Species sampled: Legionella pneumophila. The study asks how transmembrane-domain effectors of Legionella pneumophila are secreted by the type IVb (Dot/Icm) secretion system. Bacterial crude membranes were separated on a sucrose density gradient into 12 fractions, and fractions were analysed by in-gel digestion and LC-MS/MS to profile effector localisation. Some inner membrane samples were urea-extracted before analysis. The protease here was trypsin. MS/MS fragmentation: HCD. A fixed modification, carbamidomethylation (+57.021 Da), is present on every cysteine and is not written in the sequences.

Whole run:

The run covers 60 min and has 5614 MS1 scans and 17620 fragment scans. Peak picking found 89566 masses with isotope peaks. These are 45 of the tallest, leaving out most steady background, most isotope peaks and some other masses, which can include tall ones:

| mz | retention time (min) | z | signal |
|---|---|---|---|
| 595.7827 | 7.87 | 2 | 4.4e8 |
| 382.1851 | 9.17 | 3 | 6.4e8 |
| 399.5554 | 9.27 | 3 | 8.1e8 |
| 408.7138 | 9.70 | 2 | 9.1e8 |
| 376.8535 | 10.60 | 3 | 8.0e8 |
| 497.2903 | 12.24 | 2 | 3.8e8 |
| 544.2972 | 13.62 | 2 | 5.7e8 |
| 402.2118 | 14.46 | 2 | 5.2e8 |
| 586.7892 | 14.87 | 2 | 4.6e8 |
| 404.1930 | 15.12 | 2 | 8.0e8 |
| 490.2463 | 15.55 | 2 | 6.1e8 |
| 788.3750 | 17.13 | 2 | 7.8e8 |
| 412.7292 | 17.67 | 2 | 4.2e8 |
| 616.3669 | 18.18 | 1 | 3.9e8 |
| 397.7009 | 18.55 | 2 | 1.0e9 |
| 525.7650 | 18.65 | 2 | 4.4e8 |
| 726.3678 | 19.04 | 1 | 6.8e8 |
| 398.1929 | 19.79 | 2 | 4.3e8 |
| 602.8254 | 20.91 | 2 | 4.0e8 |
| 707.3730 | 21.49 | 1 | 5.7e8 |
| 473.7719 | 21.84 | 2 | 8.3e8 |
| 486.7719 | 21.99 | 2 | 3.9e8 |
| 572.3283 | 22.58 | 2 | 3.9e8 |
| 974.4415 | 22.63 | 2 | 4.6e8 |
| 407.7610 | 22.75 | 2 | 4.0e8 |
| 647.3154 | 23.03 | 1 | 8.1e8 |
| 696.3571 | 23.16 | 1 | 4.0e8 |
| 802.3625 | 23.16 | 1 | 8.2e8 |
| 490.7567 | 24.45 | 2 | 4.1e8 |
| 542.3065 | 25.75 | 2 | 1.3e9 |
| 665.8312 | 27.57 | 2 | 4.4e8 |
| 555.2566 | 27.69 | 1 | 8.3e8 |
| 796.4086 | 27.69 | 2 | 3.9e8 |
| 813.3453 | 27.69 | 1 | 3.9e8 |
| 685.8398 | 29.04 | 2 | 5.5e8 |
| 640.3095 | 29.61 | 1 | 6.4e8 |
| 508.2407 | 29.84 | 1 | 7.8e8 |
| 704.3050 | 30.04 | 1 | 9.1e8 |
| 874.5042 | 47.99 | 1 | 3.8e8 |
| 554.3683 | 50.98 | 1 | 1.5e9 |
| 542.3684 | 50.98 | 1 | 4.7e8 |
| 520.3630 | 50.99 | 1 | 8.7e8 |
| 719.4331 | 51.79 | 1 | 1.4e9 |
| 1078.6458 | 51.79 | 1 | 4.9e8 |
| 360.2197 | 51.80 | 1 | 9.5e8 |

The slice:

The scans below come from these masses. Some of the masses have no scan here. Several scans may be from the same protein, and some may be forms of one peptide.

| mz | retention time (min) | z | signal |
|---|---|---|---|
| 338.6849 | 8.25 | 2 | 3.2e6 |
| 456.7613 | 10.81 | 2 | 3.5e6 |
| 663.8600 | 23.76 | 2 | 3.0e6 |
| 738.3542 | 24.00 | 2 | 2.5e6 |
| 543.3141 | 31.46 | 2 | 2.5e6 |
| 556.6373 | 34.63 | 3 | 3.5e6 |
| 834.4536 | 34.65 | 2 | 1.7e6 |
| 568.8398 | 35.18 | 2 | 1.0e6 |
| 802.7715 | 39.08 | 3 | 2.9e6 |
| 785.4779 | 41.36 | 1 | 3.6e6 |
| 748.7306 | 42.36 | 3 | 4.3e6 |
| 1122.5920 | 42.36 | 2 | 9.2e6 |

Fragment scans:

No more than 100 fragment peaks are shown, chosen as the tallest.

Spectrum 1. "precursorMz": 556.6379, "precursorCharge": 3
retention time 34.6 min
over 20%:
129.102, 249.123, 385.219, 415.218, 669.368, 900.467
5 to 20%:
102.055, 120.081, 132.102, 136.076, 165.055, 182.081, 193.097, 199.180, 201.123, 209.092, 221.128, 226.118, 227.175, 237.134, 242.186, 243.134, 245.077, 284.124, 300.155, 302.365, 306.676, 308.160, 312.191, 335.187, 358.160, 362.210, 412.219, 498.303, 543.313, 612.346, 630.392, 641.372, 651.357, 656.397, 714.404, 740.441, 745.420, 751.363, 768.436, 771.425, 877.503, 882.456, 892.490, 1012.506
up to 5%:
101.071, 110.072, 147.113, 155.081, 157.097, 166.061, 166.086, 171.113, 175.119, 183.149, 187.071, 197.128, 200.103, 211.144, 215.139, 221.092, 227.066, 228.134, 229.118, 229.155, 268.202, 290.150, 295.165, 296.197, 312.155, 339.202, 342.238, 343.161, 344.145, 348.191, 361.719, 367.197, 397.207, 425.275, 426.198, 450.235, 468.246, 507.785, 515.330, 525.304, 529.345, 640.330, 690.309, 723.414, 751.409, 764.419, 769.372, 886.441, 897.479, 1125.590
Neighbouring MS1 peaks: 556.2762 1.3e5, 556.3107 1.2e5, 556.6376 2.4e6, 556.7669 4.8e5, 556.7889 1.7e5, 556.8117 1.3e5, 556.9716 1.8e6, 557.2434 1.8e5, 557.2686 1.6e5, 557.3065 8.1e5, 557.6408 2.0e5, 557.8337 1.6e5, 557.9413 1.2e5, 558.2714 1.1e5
Best candidate: RLDINGVEDLKPGEL
Match probability: 99%
Not ruled out: none found
Source protein: DUF4845 domain-containing protein (NCTC12000_02011, A0A128XIA4)
Assigned peaks:
| m/z | ion |
|---|---|
| 102.055 | immonium E |
| 129.102 | internal-GV-CO |
| 132.102 | y1 |
| 155.081 | internal-PG |
| 157.097 | internal-GV |
| 187.071 | internal-GE |
| 201.123 | internal-LD-CO |
| 227.066 | internal-ED-H2O |
| 228.134 | internal-IN |
| 229.118 | internal-LD |
| 242.186 | internal-LK |
| 243.134 | y2-H2O |
| 245.077 | internal-ED |
| 284.124 | internal-PGE |
| 300.155 | y3-H2O |
| 306.676 | b5^2 |
| 335.187 | b6^2 |
| 343.161 | internal-DIN |
| 344.145 | internal-VED |
| 358.160 | internal-EDL |
| 385.219 | b3 |
| 397.207 | y4-H2O |
| 412.219 | internal-KPGE |
| 415.218 | y4 |
| 498.303 | b4 |
| 525.304 | y5-H2O |
| 543.313 | y5 |
| 612.346 | b5 |
| 641.372 | a6 |
| 651.357 | b6-H2O |
| 656.397 | y6 |
| 669.368 | b6 |
| 740.441 | a7 |
| 751.409 | b7-NH3 |
| 768.436 | b7 |
| 771.425 | y7 |
| 882.456 | y8-H2O |
| 897.479 | b8 |
| 900.467 | y8 |
| 1012.506 | b9 |
| 1125.590 | b10 |

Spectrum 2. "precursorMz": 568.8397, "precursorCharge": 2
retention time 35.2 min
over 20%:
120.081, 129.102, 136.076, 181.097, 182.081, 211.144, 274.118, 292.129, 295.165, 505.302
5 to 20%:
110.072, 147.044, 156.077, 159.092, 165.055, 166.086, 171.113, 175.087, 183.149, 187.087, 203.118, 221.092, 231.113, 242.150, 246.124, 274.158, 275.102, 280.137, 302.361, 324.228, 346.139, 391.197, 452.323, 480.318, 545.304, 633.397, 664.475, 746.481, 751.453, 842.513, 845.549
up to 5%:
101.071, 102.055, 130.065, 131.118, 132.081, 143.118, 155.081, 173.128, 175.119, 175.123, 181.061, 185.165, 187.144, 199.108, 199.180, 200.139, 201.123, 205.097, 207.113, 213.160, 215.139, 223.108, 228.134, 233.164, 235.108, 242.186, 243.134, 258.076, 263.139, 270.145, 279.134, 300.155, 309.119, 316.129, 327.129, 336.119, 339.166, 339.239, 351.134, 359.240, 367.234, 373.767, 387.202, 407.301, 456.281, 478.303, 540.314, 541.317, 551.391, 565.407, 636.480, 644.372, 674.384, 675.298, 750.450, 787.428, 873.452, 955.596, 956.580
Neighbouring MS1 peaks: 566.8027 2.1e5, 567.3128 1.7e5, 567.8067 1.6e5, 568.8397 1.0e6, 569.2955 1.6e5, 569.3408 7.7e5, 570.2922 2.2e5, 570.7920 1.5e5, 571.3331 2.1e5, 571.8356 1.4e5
Best candidate: YQVIKPLIY
Match probability: 99%
Not ruled out: none found
Source protein: DUF4845 domain-containing protein (NCTC12000_02011, A0A128XIA4)
Assigned peaks:
| m/z | ion |
|---|---|
| 101.071 | immonium Q |
| 136.076 | immonium Y |
| 182.081 | y1 |
| 183.149 | internal-PL-CO |
| 185.165 | internal-VI-CO |
| 200.139 | internal-QV-CO |
| 211.144 | internal-PL |
| 213.160 | internal-VI |
| 228.134 | internal-QV |
| 242.186 | internal-IK |
| 274.118 | b2-H2O |
| 275.102 | b2-NH3 |
| 292.129 | b2 |
| 295.165 | y2 |
| 324.228 | internal-PLI |
| 339.239 | internal-IKP |
| 391.197 | b3 |
| 452.323 | internal-IKPL |
| 478.303 | b8^2 |
| 505.302 | y4 |
| 633.397 | y5 |
| 746.481 | y6 |
| 842.513 | b7 |
| 845.549 | y7 |
| 955.596 | b8 |
| 956.580 | y8-NH3 |

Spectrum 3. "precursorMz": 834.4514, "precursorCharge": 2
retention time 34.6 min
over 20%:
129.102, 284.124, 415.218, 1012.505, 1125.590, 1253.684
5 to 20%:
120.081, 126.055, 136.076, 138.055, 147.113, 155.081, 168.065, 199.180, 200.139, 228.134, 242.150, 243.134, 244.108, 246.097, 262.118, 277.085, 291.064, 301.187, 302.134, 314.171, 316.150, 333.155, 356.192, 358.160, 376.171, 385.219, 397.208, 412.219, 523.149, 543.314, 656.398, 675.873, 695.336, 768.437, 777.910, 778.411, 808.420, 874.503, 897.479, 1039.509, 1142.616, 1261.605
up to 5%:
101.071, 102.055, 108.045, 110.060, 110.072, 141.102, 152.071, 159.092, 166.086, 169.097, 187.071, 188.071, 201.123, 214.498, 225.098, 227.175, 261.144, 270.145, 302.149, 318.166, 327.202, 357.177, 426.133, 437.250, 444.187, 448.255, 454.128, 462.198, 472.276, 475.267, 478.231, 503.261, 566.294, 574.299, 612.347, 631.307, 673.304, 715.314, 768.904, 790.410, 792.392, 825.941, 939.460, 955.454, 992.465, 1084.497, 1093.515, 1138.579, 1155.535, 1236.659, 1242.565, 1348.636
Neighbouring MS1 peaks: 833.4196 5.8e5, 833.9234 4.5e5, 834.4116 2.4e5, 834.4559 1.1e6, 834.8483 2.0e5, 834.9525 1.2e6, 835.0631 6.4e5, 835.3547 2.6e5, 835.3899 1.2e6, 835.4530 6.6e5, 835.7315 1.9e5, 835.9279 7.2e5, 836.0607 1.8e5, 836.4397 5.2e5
The same neutral mass as scan 1, at another charge and at about the same time. Recurring here: scan 1's b5, b7, b8, b9, b10, y4, y5 and y6.
Best candidate: RLDINGVEDLKPGEL
Match probability: 99%
Not ruled out: none found
Source protein: DUF4845 domain-containing protein (NCTC12000_02011, A0A128XIA4)
Assigned peaks:
| m/z | ion |
|---|---|
| 102.055 | immonium E |
| 243.134 | y2-H2O |
| 261.144 | y2 |
| 284.124 | internal-PGE |
| 318.166 | y3 |
| 358.160 | internal-EDL |
| 385.219 | b3 |
| 397.208 | y4-H2O |
| 412.219 | internal-KPGE |
| 415.218 | y4 |
| 543.314 | y5 |
| 612.347 | b5 |
| 656.398 | y6 |
| 675.873 | b12^2 |
| 768.437 | b7 |
| 768.904 | b14^2 |
| 825.941 | precursor-NH3^2 |
| 897.479 | b8 |
| 1012.505 | b9 |
| 1125.590 | b10 |
| 1236.659 | b11-NH3 |
| 1253.684 | b11 |

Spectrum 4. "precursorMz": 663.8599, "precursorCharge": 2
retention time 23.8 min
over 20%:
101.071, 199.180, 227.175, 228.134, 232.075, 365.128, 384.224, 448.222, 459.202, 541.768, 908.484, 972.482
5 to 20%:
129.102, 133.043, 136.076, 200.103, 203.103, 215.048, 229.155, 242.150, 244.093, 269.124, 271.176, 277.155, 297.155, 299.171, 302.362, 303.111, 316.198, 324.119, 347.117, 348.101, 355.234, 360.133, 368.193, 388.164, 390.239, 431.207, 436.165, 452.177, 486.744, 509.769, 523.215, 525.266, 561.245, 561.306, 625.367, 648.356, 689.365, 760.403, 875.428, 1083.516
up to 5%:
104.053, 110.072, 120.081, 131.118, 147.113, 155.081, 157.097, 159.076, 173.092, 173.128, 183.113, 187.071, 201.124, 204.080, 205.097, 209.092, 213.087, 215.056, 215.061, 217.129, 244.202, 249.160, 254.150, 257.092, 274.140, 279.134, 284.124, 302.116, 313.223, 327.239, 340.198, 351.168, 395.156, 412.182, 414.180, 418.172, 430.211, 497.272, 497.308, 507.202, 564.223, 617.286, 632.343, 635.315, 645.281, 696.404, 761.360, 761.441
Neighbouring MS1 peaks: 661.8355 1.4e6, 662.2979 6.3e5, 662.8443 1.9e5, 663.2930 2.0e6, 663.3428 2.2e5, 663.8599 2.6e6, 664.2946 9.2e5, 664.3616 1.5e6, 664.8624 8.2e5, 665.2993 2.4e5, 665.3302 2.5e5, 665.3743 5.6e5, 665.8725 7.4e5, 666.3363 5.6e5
Best candidate: LLQPDAGALPGM[+15.9949]K
Match probability: 99%
Not ruled out: none found
Source protein: Methionine--tRNA ligase (metG, Q5ZRJ9)
Assigned peaks:
| m/z | ion |
|---|---|
| 101.071 | immonium Q |
| 104.053 | immonium M |
| 129.102 | y1-H2O |
| 147.113 | y1 |
| 199.180 | a2 |
| 200.103 | internal-AGA |
| 227.175 | b2 |
| 242.150 | internal-GAL |
| 244.093 | internal-DAG |
| 284.124 | internal-PDA |
| 302.116 | internal-PGM[+15.9949] |
| 327.239 | a3 |
| 351.168 | y3 |
| 355.234 | b3 |
| 384.224 | y4-CH4SO |
| 412.182 | internal-QPDA |
| 430.211 | y4-H2O |
| 448.222 | y4 |
| 486.744 | y10^2 |
| 497.308 | y5-CH4SO |
| 525.266 | internal-PDAGAL |
| 541.768 | y11-H2O^2 |
| 561.306 | y5 |
| 625.367 | y7-CH4SO |
| 632.343 | y6 |
| 689.365 | y7 |
| 696.404 | y8-CH4SO |
| 760.403 | y8 |
| 875.428 | y9 |
| 908.484 | y10-CH4SO |
| 972.482 | y10 |
| 1083.516 | y11-NH3 |

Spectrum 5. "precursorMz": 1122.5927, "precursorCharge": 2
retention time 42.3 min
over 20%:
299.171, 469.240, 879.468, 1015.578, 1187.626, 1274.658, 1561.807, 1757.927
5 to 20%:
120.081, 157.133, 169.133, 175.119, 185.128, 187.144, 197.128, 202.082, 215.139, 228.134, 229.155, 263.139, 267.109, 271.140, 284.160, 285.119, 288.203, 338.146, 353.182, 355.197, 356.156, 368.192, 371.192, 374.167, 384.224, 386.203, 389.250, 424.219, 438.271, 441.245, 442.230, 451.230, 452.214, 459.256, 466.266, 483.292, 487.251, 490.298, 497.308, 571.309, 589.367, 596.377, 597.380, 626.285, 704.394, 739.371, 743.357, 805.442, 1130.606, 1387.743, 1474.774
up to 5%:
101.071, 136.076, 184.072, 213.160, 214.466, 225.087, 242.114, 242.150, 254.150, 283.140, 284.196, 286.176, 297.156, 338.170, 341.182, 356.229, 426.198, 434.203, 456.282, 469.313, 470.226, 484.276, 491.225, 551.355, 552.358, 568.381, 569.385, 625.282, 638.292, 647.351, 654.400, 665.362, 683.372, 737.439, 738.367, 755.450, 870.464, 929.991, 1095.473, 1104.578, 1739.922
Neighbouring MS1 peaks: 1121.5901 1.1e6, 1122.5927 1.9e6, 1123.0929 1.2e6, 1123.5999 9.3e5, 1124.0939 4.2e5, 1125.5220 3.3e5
Best candidate: ALNSTPVSSLSGDPLTDVTTLR
Match probability: 99%
Not ruled out: none found
Source protein: DUF4845 domain-containing protein (NCTC12000_02011, A0A128XIA4)
Assigned peaks:
| m/z | ion |
|---|---|
| 157.133 | a2 |
| 169.133 | internal-PV-CO |
| 175.119 | y1 |
| 184.072 | internal-NS-H2O |
| 185.128 | b2 |
| 187.144 | internal-LT-CO |
| 197.128 | internal-PV |
| 202.082 | internal-NS |
| 215.139 | internal-LT |
| 228.134 | internal-LN |
| 284.160 | internal-PVS |
| 288.203 | y2 |
| 299.171 | b3 |
| 368.192 | b4-H2O |
| 371.192 | internal-PVSS |
| 386.203 | b4 |
| 389.250 | y3 |
| 459.256 | a5 |
| 469.240 | b5-H2O |
| 470.226 | b5-NH3 |
| 484.276 | internal-PVSSL |
| 487.251 | b5 |
| 490.298 | y4 |
| 571.309 | internal-PVSSLS |
| 589.367 | y5 |
| 665.362 | b7-H2O |
| 683.372 | b7 |
| 704.394 | y6 |
| 805.442 | y7 |
| 870.464 | y17-H2O^2 |
| 879.468 | y17^2 |
| 929.991 | y18^2 |
| 1015.578 | y9 |
| 1130.606 | y10 |
| 1187.626 | y11 |
| 1274.658 | y12 |
| 1387.743 | y13 |
| 1474.774 | y14 |
| 1561.807 | y15 |
| 1739.922 | y17-H2O |
| 1757.927 | y17 |

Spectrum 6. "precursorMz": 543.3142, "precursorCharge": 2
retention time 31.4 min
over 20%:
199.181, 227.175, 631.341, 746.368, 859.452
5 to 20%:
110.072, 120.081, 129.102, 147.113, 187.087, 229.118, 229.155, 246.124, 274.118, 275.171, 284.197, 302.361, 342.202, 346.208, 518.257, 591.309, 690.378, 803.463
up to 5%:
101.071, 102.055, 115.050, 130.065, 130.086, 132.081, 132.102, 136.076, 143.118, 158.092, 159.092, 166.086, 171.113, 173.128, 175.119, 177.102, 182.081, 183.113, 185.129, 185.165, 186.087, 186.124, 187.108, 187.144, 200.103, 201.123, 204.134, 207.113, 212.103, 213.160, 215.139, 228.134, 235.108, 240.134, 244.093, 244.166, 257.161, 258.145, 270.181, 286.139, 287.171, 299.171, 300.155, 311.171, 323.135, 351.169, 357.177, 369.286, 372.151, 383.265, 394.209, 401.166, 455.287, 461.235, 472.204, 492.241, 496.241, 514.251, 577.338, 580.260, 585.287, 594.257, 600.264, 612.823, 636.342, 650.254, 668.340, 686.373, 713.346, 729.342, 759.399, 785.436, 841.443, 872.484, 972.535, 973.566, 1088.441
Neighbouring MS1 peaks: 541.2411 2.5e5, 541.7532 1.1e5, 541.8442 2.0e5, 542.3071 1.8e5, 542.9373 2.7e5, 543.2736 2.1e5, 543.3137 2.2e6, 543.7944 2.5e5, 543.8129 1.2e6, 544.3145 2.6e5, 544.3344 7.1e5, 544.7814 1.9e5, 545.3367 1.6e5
Best candidate: LILDLGDAQK
Match probability: 99%
Not ruled out: none found
Source protein: Methionine--tRNA ligase (metG, Q5ZRJ9)
Assigned peaks:
| m/z | ion |
|---|---|
| 101.071 | immonium Q |
| 129.102 | y1-H2O |
| 130.086 | y1-NH3 |
| 143.118 | internal-LG-CO |
| 147.113 | y1 |
| 171.113 | internal-LG |
| 199.181 | a2 |
| 200.103 | internal-AQ |
| 201.123 | internal-LD-CO |
| 227.175 | b2 |
| 229.118 | internal-LD |
| 244.093 | internal-GDA |
| 257.161 | y2-H2O |
| 258.145 | y2-NH3 |
| 275.171 | y2 |
| 286.139 | internal-DLG |
| 342.202 | internal-ILD |
| 346.208 | y3 |
| 357.177 | internal-LGDA |
| 372.151 | internal-GDAQ |
| 401.166 | internal-DLGD |
| 455.287 | b4 |
| 461.235 | y4 |
| 518.257 | y5 |
| 631.341 | y6 |
| 729.342 | y7-NH3 |
| 746.368 | y7 |
| 841.443 | y8-H2O |
| 859.452 | y8 |
| 972.535 | y9 |

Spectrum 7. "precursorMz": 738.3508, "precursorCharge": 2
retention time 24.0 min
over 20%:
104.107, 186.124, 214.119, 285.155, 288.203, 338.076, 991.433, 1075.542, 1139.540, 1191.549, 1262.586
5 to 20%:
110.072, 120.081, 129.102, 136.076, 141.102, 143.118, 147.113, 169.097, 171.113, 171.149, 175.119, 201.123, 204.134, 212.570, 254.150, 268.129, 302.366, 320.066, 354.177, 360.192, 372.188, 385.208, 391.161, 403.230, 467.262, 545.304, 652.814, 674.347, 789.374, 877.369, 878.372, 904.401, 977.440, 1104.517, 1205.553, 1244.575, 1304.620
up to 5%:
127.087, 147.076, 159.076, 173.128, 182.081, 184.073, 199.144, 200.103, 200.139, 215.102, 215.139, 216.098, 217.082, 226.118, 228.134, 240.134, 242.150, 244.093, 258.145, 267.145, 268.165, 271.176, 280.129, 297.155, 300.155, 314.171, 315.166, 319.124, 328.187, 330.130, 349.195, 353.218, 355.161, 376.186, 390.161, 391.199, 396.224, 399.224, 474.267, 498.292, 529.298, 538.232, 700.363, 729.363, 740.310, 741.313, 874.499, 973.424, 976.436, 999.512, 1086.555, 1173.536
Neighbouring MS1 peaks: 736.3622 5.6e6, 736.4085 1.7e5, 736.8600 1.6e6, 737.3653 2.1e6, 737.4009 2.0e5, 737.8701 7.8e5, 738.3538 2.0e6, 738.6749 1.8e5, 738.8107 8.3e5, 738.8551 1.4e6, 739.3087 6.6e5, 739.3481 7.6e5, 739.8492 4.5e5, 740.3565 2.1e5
Best candidate: NVASLSDDEAADLR
Match probability: 99%
Not ruled out: none found
Source protein: ABC transporter ATP-binding protein (JBJ86_03655, A0AAN5PHL4)
Assigned peaks:
| m/z | ion |
|---|---|
| 159.076 | internal-AS |
| 173.128 | internal-SL-CO |
| 175.119 | y1 |
| 186.124 | a2 |
| 201.123 | internal-SL |
| 214.119 | b2 |
| 240.134 | internal-VAS-H2O |
| 258.145 | internal-VAS |
| 267.145 | b3-H2O |
| 268.129 | b3-NH3 |
| 271.176 | y2-NH3 |
| 285.155 | b3 |
| 288.203 | y2 |
| 300.155 | internal-ADL |
| 354.177 | b4-H2O |
| 355.161 | b4-NH3 |
| 372.188 | b4 |
| 403.230 | y3 |
| 467.262 | b5-H2O |
| 474.267 | y4 |
| 545.304 | y5 |
| 674.347 | y6 |
| 789.374 | y7 |
| 904.401 | y8 |
| 973.424 | y9-H2O |
| 991.433 | y9 |
| 1104.517 | y10 |
| 1173.536 | y11-H2O |
| 1191.549 | y11 |
| 1244.575 | y12-H2O |
| 1262.586 | y12 |
Further peaks fit a co-eluting peptide: AVVDLVHEDYEGK, 2+, precursor 737.37. Ions: y1 147.113, b2 171.113, y2 204.134, b4 385.208, b5 498.292, y6 740.310, y7 877.369, y8 976.436

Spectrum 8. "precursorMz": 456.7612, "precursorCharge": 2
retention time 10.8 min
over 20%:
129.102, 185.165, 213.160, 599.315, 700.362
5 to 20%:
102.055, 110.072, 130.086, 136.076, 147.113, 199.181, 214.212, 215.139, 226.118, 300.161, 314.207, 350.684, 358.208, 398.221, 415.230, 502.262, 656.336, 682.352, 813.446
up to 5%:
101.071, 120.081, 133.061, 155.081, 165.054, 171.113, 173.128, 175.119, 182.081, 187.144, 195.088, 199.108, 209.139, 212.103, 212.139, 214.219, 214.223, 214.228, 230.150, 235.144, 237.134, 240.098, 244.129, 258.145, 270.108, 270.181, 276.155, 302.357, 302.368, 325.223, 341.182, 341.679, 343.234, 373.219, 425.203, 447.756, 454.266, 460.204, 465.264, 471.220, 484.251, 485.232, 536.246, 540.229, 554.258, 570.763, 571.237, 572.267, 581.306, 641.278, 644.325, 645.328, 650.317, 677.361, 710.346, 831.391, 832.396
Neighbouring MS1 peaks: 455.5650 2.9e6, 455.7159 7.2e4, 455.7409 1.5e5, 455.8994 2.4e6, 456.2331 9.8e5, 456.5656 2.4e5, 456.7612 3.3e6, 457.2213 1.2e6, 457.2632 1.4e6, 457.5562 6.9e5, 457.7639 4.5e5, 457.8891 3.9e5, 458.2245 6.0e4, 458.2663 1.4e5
Best candidate: VITPSGPNK
Match probability: 99%
Not ruled out: none found
Source protein: DUF4845 domain-containing protein (NCTC12000_02011, A0A128XIA4)
Assigned peaks:
| m/z | ion |
|---|---|
| 129.102 | y1-H2O |
| 130.086 | y1-NH3 |
| 147.113 | y1 |
| 155.081 | internal-GP |
| 171.113 | internal-TP-CO |
| 185.165 | a2 |
| 187.144 | internal-IT-CO |
| 199.108 | internal-TP |
| 212.103 | internal-PN |
| 213.160 | b2 |
| 215.139 | internal-IT |
| 244.129 | y2-NH3 |
| 300.161 | y6^2 |
| 314.207 | b3 |
| 341.182 | y3-NH3 |
| 341.679 | y7-H2O^2 |
| 350.684 | y7^2 |
| 358.208 | y3 |
| 398.221 | y8-H2O^2 |
| 415.230 | y4 |
| 447.756 | precursor-H2O^2 |
| 484.251 | y5-H2O |
| 485.232 | y5-NH3 |
| 502.262 | y5 |
| 581.306 | y6-H2O |
| 599.315 | y6 |
| 682.352 | y7-H2O |
| 700.362 | y7 |
| 813.446 | y8 |

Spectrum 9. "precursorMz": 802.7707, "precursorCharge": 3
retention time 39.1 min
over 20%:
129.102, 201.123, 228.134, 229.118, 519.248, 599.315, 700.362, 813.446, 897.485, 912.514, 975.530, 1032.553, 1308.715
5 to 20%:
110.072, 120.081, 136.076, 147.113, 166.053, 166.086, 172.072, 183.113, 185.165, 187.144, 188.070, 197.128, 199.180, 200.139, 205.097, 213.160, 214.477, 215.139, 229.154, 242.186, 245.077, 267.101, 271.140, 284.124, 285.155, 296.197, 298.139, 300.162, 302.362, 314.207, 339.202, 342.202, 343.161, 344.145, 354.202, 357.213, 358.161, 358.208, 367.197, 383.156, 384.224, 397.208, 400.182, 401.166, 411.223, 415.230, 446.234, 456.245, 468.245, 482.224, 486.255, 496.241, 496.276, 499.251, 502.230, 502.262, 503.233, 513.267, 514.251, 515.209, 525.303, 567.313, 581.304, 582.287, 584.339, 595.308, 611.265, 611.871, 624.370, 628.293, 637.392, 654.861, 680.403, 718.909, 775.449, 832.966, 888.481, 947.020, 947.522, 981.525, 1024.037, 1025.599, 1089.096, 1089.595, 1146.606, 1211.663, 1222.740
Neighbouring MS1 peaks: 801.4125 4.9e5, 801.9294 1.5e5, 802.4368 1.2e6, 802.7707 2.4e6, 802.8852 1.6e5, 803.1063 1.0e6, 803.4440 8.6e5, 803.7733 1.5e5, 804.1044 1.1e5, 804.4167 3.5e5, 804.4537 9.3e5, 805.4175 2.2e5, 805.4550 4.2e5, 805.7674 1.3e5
Best candidate: LDINGVEDLKPGELVITPSGPNK selected as M+1
Match probability: 99%
Not ruled out: none found
Source protein: DUF4845 domain-containing protein (NCTC12000_02011, A0A128XIA4)
Assigned peaks:
| m/z | ion |
|---|---|
| 129.102 | y1-H2O |
| 147.113 | y1 |
| 172.072 | internal-NG |
| 185.165 | internal-LV-CO |
| 187.144 | internal-IT-CO |
| 197.128 | internal-IT-H2O |
| 200.139 | internal-IN-CO |
| 201.123 | a2 |
| 213.160 | internal-LV |
| 215.139 | internal-IT |
| 228.134 | internal-IN |
| 229.118 | b2 |
| 242.186 | internal-LK |
| 245.077 | internal-ED |
| 271.140 | internal-NGV |
| 284.124 | internal-PGE |
| 285.155 | internal-ING |
| 300.162 | y6^2 |
| 314.207 | a3 |
| 342.202 | b3 |
| 343.161 | internal-DIN |
| 344.145 | internal-VED |
| 357.213 | internal-DLK |
| 358.161 | internal-EDL |
| 358.208 | y3 |
| 384.224 | internal-INGV |
| 397.208 | internal-PGEL |
| 400.182 | internal-DING |
| 401.166 | internal-GVED |
| 415.230 | y4 |
| 456.245 | b4 |
| 486.255 | internal-EDLK |
| 496.241 | b5-NH3 |
| 496.276 | internal-PGELV |
| 502.262 | y5 |
| 513.267 | b5 |
| 581.304 | y6-H2O |
| 582.287 | y6-NH3 |
| 595.308 | b6-NH3 |
| 599.315 | y6 |
| 654.861 | y13^2 |
| 700.362 | y7 |
| 718.909 | y14^2 |
| 775.449 | y15^2 |
| 813.446 | y8 |
| 832.966 | y16^2 |
| 888.481 | y17-H2O^2 |
| 897.485 | y17^2 |
| 912.514 | y9 |
| 947.020 | y18^2 |
| 947.522 | y18^2 isotope |
| 975.530 | y19^2 |
| 1024.037 | y20-NH3^2 |
| 1025.599 | y10 |
| 1032.553 | y20^2 |
| 1089.096 | y21^2 |
| 1089.595 | y21^2 isotope |
| 1146.606 | y22^2 |
| 1211.663 | y12 |
| 1308.715 | y13 |

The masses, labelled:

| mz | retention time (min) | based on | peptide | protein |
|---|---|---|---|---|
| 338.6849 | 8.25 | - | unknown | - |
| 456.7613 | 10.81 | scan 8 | VITPSGPNK | DUF4845 domain-containing protein (A0A128XIA4) |
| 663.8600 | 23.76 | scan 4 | LLQPDAGALPGM[+15.9949]K | metG |
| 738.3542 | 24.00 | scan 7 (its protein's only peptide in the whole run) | NVASLSDDEAADLR | ABC transporter ATP-binding protein (A0AAN5PHL4) (rests on one peptide) |
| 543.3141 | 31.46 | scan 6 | LILDLGDAQK | metG |
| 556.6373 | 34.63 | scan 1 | RLDINGVEDLKPGEL | DUF4845 domain-containing protein (A0A128XIA4) |
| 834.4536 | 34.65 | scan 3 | RLDINGVEDLKPGEL | DUF4845 domain-containing protein (A0A128XIA4) |
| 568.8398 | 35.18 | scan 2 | YQVIKPLIY | DUF4845 domain-containing protein (A0A128XIA4) |
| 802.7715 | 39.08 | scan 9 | LDINGVEDLKPGELVITPSGPNK selected as M+1 | DUF4845 domain-containing protein (A0A128XIA4) |
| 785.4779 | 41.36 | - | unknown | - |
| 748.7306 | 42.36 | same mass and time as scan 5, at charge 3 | ALNSTPVSSLSGDPLTDVTTLR | DUF4845 domain-containing protein (A0A128XIA4) |
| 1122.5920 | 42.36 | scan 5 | ALNSTPVSSLSGDPLTDVTTLR | DUF4845 domain-containing protein (A0A128XIA4) |

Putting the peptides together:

- Scans 1, 2, 3, 5, 8 and 9: 5 peptides of DUF4845 domain-containing protein (NCTC12000_02011, A0A128XIA4). These scans cover residues 45-66, 72-95 and 102-110 of its 130 residues.
- Scans 4 and 6: 2 peptides of Methionine--tRNA ligase (metG, Q5ZRJ9). These scans cover residues 596-605 and 656-668 of its 670 residues.